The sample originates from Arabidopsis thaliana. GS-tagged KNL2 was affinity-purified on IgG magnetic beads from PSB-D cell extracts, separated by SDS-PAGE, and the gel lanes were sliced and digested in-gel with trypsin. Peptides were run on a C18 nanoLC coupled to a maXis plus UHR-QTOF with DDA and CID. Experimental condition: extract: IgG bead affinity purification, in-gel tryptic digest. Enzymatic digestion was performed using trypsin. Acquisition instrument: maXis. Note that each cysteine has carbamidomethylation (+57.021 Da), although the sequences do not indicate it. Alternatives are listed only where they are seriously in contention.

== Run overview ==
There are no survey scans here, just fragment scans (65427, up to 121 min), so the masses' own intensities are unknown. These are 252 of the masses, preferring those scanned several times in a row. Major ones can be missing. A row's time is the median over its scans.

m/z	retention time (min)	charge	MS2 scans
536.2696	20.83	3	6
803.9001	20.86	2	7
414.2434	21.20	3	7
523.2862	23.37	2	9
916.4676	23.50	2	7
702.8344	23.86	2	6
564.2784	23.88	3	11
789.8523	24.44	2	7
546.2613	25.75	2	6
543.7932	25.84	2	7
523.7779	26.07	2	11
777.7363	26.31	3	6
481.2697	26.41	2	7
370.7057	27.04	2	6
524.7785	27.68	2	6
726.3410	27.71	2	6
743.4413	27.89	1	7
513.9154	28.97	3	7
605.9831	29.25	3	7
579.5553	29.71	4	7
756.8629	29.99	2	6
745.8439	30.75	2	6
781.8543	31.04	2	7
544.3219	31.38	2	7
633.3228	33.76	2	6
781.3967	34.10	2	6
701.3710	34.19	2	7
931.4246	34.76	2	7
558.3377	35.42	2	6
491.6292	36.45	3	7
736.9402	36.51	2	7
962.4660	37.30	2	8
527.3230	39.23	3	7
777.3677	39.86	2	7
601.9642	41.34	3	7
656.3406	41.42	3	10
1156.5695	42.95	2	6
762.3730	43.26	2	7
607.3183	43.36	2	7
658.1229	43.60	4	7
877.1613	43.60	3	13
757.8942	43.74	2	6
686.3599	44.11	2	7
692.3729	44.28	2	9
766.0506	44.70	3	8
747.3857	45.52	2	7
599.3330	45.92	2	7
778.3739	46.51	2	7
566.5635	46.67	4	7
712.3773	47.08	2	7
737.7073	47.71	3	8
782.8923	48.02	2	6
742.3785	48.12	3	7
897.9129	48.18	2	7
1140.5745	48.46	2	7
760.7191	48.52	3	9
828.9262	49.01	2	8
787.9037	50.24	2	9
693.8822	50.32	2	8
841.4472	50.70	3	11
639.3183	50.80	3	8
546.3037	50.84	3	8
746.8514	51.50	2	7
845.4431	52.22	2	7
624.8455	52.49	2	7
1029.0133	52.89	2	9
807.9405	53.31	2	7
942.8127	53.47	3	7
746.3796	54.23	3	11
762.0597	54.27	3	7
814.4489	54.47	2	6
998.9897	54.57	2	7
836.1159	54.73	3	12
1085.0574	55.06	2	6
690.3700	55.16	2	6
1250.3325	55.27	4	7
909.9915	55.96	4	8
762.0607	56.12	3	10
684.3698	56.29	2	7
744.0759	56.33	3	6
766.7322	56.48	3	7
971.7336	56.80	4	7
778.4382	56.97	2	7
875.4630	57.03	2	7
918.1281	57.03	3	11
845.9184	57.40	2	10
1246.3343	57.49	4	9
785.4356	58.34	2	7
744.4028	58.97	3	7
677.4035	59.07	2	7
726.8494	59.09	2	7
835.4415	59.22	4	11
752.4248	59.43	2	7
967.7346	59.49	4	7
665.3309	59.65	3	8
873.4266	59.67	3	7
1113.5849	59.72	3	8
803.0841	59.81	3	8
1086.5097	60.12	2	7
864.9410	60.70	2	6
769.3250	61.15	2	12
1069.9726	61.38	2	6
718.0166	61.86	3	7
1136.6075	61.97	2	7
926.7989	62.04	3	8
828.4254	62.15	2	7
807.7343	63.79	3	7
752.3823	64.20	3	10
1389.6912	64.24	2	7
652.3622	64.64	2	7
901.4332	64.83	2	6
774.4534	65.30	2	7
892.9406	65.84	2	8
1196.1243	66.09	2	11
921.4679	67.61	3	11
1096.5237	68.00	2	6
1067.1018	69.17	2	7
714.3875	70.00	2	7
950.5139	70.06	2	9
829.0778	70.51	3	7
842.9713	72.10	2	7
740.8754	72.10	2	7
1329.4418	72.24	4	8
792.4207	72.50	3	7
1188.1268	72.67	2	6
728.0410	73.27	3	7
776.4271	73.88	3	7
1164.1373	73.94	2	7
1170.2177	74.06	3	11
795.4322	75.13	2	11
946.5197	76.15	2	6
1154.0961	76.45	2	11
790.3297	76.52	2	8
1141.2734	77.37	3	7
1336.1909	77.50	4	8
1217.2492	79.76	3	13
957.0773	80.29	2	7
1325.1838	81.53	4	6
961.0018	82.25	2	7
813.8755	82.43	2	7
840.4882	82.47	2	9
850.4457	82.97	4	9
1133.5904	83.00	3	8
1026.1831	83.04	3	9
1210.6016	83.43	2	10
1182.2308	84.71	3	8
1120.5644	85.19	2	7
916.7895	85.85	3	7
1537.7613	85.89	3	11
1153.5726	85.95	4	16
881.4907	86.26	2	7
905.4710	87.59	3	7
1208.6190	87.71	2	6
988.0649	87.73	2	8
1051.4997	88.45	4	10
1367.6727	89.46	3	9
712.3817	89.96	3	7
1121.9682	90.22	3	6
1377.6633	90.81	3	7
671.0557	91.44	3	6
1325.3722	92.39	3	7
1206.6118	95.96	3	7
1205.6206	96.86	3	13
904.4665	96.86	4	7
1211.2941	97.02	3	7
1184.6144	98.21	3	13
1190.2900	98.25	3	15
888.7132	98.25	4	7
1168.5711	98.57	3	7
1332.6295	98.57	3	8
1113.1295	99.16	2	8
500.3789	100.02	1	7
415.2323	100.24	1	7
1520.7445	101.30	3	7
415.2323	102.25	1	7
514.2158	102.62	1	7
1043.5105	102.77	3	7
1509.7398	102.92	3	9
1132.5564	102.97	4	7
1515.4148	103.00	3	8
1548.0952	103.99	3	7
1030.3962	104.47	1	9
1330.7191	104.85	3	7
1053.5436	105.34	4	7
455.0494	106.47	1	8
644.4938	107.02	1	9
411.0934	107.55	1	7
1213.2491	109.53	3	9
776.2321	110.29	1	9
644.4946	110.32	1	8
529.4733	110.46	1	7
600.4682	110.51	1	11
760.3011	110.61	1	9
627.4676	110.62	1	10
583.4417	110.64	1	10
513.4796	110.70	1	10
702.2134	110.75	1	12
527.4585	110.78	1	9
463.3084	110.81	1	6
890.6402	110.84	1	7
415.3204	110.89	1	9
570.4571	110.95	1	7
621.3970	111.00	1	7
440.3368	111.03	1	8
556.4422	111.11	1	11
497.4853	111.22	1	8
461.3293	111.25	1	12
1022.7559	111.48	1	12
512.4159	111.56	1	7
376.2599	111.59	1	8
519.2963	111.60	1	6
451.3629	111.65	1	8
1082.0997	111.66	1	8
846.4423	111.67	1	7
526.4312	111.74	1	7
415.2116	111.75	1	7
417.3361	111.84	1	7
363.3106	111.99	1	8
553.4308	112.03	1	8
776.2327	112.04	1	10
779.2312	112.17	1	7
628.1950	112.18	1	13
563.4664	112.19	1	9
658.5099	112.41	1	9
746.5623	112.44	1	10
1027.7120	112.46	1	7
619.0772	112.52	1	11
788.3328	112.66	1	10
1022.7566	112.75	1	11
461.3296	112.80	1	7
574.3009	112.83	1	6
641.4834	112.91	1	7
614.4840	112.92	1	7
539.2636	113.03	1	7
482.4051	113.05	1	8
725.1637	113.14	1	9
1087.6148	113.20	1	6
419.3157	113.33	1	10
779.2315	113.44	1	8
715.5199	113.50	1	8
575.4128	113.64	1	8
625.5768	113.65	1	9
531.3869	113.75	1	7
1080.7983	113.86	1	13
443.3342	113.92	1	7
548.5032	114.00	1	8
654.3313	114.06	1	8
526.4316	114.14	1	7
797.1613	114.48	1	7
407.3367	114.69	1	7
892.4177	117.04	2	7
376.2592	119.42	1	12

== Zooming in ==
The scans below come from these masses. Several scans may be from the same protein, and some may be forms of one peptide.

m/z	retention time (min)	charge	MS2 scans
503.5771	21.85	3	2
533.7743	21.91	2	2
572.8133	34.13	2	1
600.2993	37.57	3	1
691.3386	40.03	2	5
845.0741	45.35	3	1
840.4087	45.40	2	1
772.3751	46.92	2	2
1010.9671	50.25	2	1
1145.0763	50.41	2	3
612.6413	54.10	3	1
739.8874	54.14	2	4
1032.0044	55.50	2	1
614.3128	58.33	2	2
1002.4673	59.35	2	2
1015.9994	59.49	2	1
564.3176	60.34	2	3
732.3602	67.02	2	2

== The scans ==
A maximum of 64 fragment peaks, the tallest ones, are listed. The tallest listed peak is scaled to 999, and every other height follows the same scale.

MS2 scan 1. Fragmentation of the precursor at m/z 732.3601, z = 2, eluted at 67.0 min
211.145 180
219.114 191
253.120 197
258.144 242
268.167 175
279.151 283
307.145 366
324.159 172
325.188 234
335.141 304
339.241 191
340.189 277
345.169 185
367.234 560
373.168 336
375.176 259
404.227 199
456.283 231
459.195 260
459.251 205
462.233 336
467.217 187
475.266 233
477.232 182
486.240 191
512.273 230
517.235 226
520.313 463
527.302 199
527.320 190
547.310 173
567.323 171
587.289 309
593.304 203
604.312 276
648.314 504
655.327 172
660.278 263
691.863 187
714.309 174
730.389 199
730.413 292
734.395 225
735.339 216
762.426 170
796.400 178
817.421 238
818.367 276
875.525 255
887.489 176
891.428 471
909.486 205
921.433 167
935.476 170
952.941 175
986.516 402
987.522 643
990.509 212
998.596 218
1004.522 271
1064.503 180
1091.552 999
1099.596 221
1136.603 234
Top candidate: WWSLGSVWWEK (0.98)
Ions assigned: 258.144: y2-H2O | 345.169: a2 | 373.168: b2 | 462.233: y3 | 648.314: y4 | 891.428: y7 | 986.516: y8-H2O | 1004.522: y8 | 1091.552: y9

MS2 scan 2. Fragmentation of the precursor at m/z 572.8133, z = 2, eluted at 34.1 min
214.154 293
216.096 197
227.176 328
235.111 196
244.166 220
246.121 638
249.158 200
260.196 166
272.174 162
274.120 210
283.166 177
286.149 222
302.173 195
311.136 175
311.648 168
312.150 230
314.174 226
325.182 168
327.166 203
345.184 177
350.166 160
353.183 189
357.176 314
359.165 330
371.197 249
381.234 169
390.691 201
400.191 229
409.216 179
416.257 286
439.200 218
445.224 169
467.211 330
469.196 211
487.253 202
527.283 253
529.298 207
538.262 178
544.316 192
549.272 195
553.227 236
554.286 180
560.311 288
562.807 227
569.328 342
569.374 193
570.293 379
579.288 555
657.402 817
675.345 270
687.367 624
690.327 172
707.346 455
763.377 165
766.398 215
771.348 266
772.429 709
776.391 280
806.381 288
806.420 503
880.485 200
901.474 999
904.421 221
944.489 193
Top candidate: SLSGISLNEPK (0.65)
Ions assigned: 244.166: y2 | 327.166: b4-H2O | 357.176: internal-LNE | 487.253: y4 | 527.283: b6-H2O | 529.298: y10^2 | 687.367: y6 | 772.429: b8 | 901.474: b9 | 944.489: y9

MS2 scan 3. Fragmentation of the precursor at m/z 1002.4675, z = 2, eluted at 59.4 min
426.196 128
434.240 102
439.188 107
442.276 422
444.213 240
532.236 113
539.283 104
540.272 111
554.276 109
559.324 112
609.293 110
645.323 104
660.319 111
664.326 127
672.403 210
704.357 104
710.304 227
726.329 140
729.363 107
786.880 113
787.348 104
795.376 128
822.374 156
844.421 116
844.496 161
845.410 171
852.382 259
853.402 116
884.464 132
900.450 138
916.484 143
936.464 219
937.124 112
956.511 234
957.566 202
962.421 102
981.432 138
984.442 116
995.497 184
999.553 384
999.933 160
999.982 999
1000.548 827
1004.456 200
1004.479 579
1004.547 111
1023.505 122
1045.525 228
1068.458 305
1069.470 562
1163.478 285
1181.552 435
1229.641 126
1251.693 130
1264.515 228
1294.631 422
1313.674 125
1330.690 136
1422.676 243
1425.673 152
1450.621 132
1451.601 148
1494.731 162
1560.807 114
Top candidate: YSSTAAELLSEGMETTWK (0.99)
Ions assigned: 434.240: y3 | 439.188: b4 | 664.326: y5 | 710.304: b7 | 795.376: y6 | 852.382: y7 | 936.464: b9 | 981.432: y8 | 1023.505: b10 | 1068.458: y9 | 1181.552: y10 | 1294.631: y11 | 1494.731: y13

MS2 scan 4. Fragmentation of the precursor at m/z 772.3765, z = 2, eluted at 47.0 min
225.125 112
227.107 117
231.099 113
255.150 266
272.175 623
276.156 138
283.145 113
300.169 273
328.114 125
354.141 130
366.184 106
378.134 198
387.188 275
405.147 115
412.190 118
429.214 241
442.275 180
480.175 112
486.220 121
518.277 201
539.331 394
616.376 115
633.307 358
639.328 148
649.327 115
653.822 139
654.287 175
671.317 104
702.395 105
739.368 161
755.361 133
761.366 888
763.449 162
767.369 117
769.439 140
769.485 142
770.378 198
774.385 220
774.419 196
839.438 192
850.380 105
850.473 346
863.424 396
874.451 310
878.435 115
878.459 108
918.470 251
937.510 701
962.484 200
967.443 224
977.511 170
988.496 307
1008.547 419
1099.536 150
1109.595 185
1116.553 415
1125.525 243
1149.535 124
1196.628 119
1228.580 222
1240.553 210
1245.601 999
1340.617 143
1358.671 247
Top candidate: EESSTASSFLQSIR picked at isotope +2 (0.99)
Ions assigned: 231.099: a2 | 328.114: b3-H2O | 616.376: y5 | 763.449: y6 | 850.473: y7 | 937.510: y8 | 1008.547: y9 | 1109.595: y10 | 1196.628: y11

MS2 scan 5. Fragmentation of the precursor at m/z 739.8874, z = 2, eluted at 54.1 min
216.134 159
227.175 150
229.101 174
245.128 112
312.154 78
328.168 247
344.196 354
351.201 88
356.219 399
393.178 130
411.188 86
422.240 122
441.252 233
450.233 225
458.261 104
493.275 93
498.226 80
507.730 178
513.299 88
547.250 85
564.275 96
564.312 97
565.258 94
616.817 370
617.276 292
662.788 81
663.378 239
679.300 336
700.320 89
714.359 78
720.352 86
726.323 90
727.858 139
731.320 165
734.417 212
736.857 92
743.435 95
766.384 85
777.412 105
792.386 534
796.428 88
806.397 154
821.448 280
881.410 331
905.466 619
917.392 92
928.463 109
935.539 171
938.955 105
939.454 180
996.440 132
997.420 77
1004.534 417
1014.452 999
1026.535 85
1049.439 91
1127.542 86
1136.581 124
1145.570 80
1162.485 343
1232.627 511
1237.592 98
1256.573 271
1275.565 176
Top candidate: VFPMVILNDSSTR (0.99)
Ions assigned: 328.168: internal-PMV | 344.196: b3 | 441.252: internal-PMVI | 450.233: y4 | 547.250: y5-H2O | 565.258: y5 | 616.817: y11^2 | 679.300: y6 | 792.386: y7 | 905.466: y8 | 1004.534: y9 | 1232.627: y11

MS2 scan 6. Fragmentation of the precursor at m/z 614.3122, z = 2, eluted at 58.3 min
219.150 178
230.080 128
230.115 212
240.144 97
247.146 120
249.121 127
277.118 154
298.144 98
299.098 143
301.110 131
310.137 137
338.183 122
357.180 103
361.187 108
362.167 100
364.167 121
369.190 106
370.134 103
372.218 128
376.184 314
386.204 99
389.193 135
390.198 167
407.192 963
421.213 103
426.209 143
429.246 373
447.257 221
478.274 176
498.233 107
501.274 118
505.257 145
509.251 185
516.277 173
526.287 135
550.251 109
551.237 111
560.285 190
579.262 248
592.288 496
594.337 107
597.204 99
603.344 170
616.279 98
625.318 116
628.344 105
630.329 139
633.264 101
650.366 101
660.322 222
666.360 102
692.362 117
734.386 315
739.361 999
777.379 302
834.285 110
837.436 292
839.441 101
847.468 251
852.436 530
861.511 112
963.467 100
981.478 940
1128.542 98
Top candidate: VFELFSGLCR (0.99)
Ions assigned: 219.150: a2 | 247.146: b2 | 376.184: b3 | 505.257: y4 | 592.288: y5 | 739.361: y6 | 852.436: y7 | 963.467: y8-H2O | 981.478: y8 | 1128.542: y9

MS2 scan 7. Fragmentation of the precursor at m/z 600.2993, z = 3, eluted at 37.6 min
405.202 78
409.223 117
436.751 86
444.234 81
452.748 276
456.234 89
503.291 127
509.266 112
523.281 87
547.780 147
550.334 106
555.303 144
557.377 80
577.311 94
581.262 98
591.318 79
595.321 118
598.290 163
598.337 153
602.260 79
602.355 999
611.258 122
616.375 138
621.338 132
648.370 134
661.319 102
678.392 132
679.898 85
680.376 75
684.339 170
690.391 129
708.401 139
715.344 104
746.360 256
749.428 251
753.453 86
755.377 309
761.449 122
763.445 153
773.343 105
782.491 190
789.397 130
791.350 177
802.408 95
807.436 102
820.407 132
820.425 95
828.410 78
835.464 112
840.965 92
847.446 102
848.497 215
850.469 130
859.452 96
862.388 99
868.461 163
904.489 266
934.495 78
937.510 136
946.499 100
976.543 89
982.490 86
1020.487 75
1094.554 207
Top candidate: TREESSTASSFLQSIR (0.90)
Ions assigned: 503.291: y4 | 555.303: y10^2 | 616.375: y5 | 763.445: y6 | 773.343: b7-H2O | 791.350: b7 | 850.469: y7 | 862.388: b8 | 937.510: y8

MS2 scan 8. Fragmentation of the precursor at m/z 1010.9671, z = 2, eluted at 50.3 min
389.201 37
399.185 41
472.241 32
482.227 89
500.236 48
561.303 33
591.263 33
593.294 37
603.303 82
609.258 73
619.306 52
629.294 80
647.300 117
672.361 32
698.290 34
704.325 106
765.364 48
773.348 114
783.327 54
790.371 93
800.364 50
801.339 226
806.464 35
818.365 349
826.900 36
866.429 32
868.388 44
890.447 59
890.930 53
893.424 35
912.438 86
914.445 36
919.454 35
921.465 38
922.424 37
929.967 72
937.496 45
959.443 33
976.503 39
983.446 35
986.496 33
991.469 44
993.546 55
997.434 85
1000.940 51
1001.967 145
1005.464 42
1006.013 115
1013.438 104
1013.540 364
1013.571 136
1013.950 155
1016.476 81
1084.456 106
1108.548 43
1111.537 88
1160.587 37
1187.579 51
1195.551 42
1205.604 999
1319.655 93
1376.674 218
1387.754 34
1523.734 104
Top candidate: YSSTAAELLSEGM[+15.9949]ETTWK picked at isotope +1 (0.60)
Ions assigned: 647.300: y5-NH3 | 868.388: y7 | 997.434: y8 | 1001.967: parent-NH3^2 | 1084.456: y9

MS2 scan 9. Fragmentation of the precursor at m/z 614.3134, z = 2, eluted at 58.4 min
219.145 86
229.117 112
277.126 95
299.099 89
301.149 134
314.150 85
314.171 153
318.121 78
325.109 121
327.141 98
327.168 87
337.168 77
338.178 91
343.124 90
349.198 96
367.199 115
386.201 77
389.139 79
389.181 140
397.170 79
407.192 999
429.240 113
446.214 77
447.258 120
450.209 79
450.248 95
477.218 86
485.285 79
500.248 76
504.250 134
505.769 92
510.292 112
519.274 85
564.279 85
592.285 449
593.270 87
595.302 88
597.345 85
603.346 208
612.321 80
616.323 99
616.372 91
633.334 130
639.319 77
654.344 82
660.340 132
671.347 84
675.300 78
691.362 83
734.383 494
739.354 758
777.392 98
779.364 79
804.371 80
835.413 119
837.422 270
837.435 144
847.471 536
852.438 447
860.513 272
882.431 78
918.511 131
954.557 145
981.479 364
The same precursor as scan 6 and at about the same time. Shared peaks include scan 6's y5, y6, y7 and y8.
Top candidate: VFELFSGLCR (0.90)
Ions assigned: 219.145: a2 | 318.121: y2-NH3 | 592.285: y5 | 739.354: y6 | 835.413: y7-NH3 | 852.438: y7 | 981.479: y8

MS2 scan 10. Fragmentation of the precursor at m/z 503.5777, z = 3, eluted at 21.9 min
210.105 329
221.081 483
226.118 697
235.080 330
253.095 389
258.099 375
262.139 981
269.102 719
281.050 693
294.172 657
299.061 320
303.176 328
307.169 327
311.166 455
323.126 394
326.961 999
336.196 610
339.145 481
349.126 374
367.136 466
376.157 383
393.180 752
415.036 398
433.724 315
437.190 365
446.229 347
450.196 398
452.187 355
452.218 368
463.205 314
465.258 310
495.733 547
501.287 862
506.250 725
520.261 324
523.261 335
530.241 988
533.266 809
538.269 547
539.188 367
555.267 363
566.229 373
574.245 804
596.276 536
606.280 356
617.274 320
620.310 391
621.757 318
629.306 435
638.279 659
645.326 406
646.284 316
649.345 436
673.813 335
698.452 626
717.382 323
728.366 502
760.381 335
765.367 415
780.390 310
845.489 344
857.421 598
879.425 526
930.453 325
Top candidate: TLDNHAEVVHMDK (0.99)
Ions assigned: 262.139: y2 | 376.157: y3-NH3 | 393.180: y3 | 530.241: y4 | 533.266: y9^2 | 629.306: y5 | 728.366: y6 | 857.421: y7

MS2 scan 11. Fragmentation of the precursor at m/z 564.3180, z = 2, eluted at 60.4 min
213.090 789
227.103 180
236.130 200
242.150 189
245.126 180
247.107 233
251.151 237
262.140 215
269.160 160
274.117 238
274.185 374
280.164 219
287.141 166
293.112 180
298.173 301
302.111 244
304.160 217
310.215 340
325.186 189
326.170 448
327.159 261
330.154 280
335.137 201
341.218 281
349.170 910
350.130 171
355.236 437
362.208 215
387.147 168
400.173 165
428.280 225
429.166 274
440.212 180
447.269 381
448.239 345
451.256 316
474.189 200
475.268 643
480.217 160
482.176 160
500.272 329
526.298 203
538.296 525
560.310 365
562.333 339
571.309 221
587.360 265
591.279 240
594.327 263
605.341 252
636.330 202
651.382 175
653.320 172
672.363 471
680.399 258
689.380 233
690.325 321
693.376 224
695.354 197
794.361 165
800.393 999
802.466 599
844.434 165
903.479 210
Top candidate: [+26.0157]-EGLLQLVSDK (0.90)
Ions assigned: 213.090: b2 | 262.140: y2 | 298.173: a3 | 326.170: b3 | 341.218: internal-QLV | 349.170: y3 | 355.236: internal-LLQ | 448.239: y4 | 672.363: y6-NH3 | 680.399: b6 | 689.380: y6 | 802.466: y7

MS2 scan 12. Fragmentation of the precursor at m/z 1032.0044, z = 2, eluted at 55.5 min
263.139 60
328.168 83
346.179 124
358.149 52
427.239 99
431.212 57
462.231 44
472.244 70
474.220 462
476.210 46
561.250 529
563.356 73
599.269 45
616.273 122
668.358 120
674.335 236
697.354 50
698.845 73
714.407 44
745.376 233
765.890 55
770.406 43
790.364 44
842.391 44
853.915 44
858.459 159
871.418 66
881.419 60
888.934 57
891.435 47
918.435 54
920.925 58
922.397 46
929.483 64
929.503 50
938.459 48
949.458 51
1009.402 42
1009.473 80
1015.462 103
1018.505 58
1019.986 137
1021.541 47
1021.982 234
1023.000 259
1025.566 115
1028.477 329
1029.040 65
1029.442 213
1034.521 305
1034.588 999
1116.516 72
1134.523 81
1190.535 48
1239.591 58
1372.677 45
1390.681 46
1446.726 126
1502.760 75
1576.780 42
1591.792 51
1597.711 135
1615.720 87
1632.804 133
Top candidate: STIEGESDTLTALALSPDDK (0.90)
Ions assigned: 431.212: b4 | 474.220: y4 | 561.250: y5 | 599.269: b6-H2O | 674.335: y6 | 745.376: y7 | 858.459: y8 | 881.419: y17^2 | 929.503: y9 | 1015.462: b10-H2O | 1023.000: parent-H2O^2 | 1116.516: b11-H2O | 1134.523: b11 | 1446.726: y14 | 1502.760: b15 | 1632.804: y16

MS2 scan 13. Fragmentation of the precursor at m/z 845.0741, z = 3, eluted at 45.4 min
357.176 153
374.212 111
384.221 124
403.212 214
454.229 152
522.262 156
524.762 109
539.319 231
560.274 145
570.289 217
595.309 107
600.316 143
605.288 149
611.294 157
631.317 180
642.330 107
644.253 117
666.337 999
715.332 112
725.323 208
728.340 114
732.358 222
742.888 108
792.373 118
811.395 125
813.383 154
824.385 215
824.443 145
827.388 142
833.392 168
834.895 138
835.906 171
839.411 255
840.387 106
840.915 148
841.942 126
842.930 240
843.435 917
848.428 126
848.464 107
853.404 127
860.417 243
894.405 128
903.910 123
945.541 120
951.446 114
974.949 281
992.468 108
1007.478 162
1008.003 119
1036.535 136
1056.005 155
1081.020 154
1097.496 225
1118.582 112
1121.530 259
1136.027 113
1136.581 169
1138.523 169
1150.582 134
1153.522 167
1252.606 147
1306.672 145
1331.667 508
Top candidate: EKDVIAAMEQDTDELKQETPSR (0.60)
Ions assigned: 454.229: b4-H2O | 839.411: parent-NH3^3 | 903.910: y15^2 | 974.949: y17^2 | 1081.020: y19^2 | 1138.523: y20^2

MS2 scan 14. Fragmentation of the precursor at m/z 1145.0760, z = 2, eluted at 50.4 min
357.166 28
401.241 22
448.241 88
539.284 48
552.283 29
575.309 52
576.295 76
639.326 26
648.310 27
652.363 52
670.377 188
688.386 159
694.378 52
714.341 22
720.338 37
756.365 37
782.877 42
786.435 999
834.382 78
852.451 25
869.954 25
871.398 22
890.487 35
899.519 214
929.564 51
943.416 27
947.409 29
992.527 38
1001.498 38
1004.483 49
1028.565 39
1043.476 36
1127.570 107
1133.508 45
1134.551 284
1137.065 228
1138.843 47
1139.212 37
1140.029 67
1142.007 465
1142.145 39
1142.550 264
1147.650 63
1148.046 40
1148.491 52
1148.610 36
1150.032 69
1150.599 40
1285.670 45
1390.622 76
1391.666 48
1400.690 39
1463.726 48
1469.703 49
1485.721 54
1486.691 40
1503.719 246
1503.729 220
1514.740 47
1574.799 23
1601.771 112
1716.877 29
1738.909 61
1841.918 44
Top candidate: TSVISSISNDEQELPLQETAK (0.99)
Ions assigned: 401.241: b4 | 448.241: y4 | 575.309: b6 | 576.295: y5 | 670.377: b7-H2O | 688.386: b7 | 786.435: y7 | 899.519: y8 | 1001.498: y18^2 | 1004.483: b10 | 1028.565: y9 | 1285.670: y11 | 1390.622: b13 | 1400.690: y12 | 1485.721: b14-H2O | 1486.691: b14-NH3 | 1503.719: b14 | 1514.740: y13 | 1601.771: y14 | 1841.918: b17

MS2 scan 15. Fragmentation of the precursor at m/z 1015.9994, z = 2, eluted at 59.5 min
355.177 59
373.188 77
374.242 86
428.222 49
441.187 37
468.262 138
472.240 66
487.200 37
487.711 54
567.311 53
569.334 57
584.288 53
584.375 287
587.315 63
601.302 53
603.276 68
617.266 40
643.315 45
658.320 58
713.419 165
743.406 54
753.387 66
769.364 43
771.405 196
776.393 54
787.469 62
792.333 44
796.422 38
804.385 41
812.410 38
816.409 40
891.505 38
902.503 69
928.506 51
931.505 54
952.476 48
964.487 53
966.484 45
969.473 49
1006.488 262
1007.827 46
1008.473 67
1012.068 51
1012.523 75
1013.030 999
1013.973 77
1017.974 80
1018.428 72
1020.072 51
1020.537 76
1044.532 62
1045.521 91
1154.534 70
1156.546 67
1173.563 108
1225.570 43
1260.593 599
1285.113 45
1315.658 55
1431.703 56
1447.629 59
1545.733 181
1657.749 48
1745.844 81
Top candidate: VWSLDGISEDSEEPINLK (0.99)
Ions assigned: 355.177: b3-H2O | 373.188: b3 | 374.242: y3 | 468.262: b4-H2O | 584.375: y5 | 601.302: b5 | 658.320: b6 | 713.419: y6 | 743.406: a7 | 753.387: b7-H2O | 771.405: b7 | 969.473: b9-H2O | 1044.532: y9 | 1156.546: y10-NH3 | 1173.563: y10 | 1260.593: y11 | 1447.629: b13 | 1545.733: y14 | 1657.749: b15 | 1745.844: y16

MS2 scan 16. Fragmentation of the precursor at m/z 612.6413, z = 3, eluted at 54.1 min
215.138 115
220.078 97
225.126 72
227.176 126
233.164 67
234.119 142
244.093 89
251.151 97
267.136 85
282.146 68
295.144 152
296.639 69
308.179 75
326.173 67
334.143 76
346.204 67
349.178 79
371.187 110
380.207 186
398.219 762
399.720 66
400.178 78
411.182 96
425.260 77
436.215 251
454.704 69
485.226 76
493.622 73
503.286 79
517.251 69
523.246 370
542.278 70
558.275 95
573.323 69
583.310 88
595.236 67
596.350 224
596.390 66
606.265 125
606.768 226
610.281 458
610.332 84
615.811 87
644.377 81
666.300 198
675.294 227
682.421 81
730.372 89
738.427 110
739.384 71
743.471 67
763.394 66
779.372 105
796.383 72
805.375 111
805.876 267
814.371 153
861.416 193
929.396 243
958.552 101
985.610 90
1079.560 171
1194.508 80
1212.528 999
Top candidate: LIFIHPWDGFSSSSSR (0.99)
Ions assigned: 227.176: b2 | 251.151: internal-IH | 296.639: y6-H2O^2 | 349.178: y3 | 398.219: internal-FIH | 436.215: y4 | 523.246: y5 | 606.768: y11^2 | 610.281: y6 | 666.300: y12-H2O^2 | 675.294: y12^2 | 805.375: y14^2 | 814.371: y8 | 929.396: y9 | 1079.560: b9 | 1194.508: y11-H2O | 1212.528: y11

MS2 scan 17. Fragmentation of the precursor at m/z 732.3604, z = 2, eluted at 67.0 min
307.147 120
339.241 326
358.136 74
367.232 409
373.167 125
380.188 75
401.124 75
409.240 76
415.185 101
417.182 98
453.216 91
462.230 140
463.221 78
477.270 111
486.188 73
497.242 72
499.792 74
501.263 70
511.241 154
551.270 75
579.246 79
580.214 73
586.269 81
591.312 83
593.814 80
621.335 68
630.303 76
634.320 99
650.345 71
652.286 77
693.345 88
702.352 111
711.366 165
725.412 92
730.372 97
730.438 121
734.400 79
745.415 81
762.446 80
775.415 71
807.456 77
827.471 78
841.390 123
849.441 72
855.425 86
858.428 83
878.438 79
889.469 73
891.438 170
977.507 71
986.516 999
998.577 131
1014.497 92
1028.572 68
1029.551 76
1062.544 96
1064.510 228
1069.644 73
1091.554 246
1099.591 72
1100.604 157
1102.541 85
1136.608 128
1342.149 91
The same precursor as scan 1 and at about the same time. Shared peaks include scan 1's b2, y3, y7 and y9.
Top candidate: WWSLGSVWWEK (0.90)
Ions assigned: 373.167: b2 | 462.230: y3 | 630.303: b5 | 891.438: y7 | 986.516: y8-H2O | 1091.554: y9

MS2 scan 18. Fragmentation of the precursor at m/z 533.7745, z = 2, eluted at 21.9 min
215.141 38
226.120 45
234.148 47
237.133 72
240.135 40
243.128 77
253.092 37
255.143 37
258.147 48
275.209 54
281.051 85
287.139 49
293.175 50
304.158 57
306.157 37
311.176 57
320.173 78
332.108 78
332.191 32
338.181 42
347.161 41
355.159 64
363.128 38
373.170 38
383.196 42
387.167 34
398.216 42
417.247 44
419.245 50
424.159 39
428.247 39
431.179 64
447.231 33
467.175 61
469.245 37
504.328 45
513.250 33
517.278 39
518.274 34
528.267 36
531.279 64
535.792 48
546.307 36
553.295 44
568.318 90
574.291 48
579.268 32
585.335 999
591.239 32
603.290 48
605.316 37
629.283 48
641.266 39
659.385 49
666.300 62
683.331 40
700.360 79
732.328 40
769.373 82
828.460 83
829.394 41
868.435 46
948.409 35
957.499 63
Top candidate: PTVSEDYKK (0.75)
Ions assigned: 275.209: y2 | 553.295: y4 | 629.283: b6 | 769.373: y6 | 868.435: y7

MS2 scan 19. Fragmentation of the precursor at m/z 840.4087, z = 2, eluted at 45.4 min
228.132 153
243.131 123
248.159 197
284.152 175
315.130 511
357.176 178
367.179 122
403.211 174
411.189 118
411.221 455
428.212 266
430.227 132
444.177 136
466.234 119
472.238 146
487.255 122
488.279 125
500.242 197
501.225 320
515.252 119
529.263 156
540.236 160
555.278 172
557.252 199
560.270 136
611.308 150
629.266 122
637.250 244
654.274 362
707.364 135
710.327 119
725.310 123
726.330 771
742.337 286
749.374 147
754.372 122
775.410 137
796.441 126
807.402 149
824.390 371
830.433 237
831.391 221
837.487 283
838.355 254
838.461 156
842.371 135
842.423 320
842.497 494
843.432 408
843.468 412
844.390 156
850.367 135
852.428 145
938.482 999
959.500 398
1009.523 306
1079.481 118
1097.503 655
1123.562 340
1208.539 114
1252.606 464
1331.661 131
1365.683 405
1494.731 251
Top candidate: GQELENAVLDAEYTK (0.99)
Ions assigned: 248.159: y2 | 315.130: b3 | 357.176: internal-LEN | 411.189: b4-NH3 | 411.221: y3 | 428.212: b4 | 529.263: a5 | 540.236: b5-NH3 | 557.252: b5 | 611.308: y5 | 654.274: b6-NH3 | 725.310: b7-NH3 | 726.330: y6 | 742.337: b7 | 824.390: b8-NH3 | 831.391: parent-H2O^2 | 938.482: y8 | 1009.523: y9 | 1123.562: y10 | 1252.606: y11 | 1365.683: y12 | 1494.731: y13

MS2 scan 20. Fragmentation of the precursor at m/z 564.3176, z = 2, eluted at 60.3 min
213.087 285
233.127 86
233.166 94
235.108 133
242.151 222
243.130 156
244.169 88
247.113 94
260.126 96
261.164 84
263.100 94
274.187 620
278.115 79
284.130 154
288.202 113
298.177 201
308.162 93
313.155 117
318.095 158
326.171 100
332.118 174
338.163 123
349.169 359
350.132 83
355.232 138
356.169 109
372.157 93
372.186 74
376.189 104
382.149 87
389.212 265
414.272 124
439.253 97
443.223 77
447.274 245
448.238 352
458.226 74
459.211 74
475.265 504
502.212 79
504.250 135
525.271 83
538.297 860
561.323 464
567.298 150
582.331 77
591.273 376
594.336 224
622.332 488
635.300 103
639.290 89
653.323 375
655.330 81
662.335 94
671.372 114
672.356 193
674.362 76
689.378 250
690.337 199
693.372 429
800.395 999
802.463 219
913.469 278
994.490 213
The same precursor as scan 11 and at about the same time. The peaks in common include that scan's b2, b3, y3, y4, y6 and y7.
Top candidate: [+26.0157]-EGLLQLVSDK (0.85)
Ions assigned: 213.087: b2 | 298.177: a3 | 308.162: b3-H2O | 326.171: b3 | 349.169: y3 | 355.232: internal-LLQ | 439.253: b4 | 448.238: y4 | 561.323: y5 | 671.372: y6-H2O | 672.356: y6-NH3 | 689.378: y6 | 802.463: y7

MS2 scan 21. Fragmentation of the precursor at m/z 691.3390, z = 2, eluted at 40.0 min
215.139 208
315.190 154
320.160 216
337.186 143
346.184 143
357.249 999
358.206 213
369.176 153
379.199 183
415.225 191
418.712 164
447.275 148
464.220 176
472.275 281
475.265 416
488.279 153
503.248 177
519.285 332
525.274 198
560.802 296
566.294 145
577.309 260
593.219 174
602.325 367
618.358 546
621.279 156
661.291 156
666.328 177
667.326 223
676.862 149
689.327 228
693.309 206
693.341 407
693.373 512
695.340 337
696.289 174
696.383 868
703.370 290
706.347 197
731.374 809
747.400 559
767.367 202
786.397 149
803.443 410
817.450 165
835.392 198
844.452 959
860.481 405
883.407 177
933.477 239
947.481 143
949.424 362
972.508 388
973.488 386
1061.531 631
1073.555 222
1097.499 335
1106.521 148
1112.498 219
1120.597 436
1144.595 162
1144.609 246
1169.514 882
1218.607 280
Top candidate: LVGYNEEIADMK (0.90)
Ions assigned: 464.220: y4 | 577.309: y5 | 689.327: y6-NH3 | 706.347: y6 | 835.392: y7 | 949.424: y8 | 1112.498: y9 | 1169.514: y10

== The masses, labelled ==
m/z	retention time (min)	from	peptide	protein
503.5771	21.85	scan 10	TLDNHAEVVHMDK	hypothetical protein (A0A7G2EYQ5)
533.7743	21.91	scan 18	PTVSEDYKK (uncertain)	APX1, if the peptide is right
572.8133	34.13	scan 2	SLSGISLNEPK (uncertain)	hypothetical protein (A0A7G2EYQ5), if the peptide is right
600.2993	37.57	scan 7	TREESSTASSFLQSIR	hypothetical protein (A0A7G2EYQ5)
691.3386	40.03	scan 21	LVGYNEEIADMK	TOZ
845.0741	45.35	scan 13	EKDVIAAMEQDTDELKQETPSR (uncertain)	TOZ, if the peptide is right
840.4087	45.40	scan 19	GQELENAVLDAEYTK	TOZ
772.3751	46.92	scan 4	EESSTASSFLQSIR picked at isotope +2	hypothetical protein (A0A7G2EYQ5)
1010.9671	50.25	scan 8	YSSTAAELLSEGM[+15.9949]ETTWK picked at isotope +1 (uncertain)	hypothetical protein (A0A7G2EYQ5), if the peptide is right
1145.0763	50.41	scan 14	TSVISSISNDEQELPLQETAK	hypothetical protein (A0A7G2EYQ5)
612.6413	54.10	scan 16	LIFIHPWDGFSSSSSR	hypothetical protein (A0A7G2EYQ5)
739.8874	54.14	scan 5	VFPMVILNDSSTR	hypothetical protein (A0A7G2EYQ5)
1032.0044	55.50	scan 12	STIEGESDTLTALALSPDDK	TOZ
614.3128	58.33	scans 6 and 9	VFELFSGLCR	TOZ
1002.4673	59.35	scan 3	YSSTAAELLSEGMETTWK	hypothetical protein (A0A7G2EYQ5)
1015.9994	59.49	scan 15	VWSLDGISEDSEEPINLK	TOZ
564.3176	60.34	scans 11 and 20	[+26.0157]-EGLLQLVSDK	APX1
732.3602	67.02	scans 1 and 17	WWSLGSVWWEK	hypothetical protein (A0A7G2EYQ5)

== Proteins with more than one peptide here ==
- Scans 1, 3, 4, 5, 7, 10, 14, 16 and 17: 8 peptides of hypothetical protein (AT9943_LOCUS15273, A0A7G2EYQ5). These scans cover residues 742-757, 819-831, 1107-1124, 1255-1267, 1344-1354 and 1367-1403 of its 1446 residues. Scans 2 and 8 may belong here too.
- Scans 6, 9, 12, 15, 19 and 21: 5 peptides of Protein TORMOZ EMBRYO DEFECTIVE (TOZ, Q9LFE2). These scans cover residues 54-73, 354-365, 473-490, 674-688 and 702-711 of its 876 residues. Scan 13 may belong here too.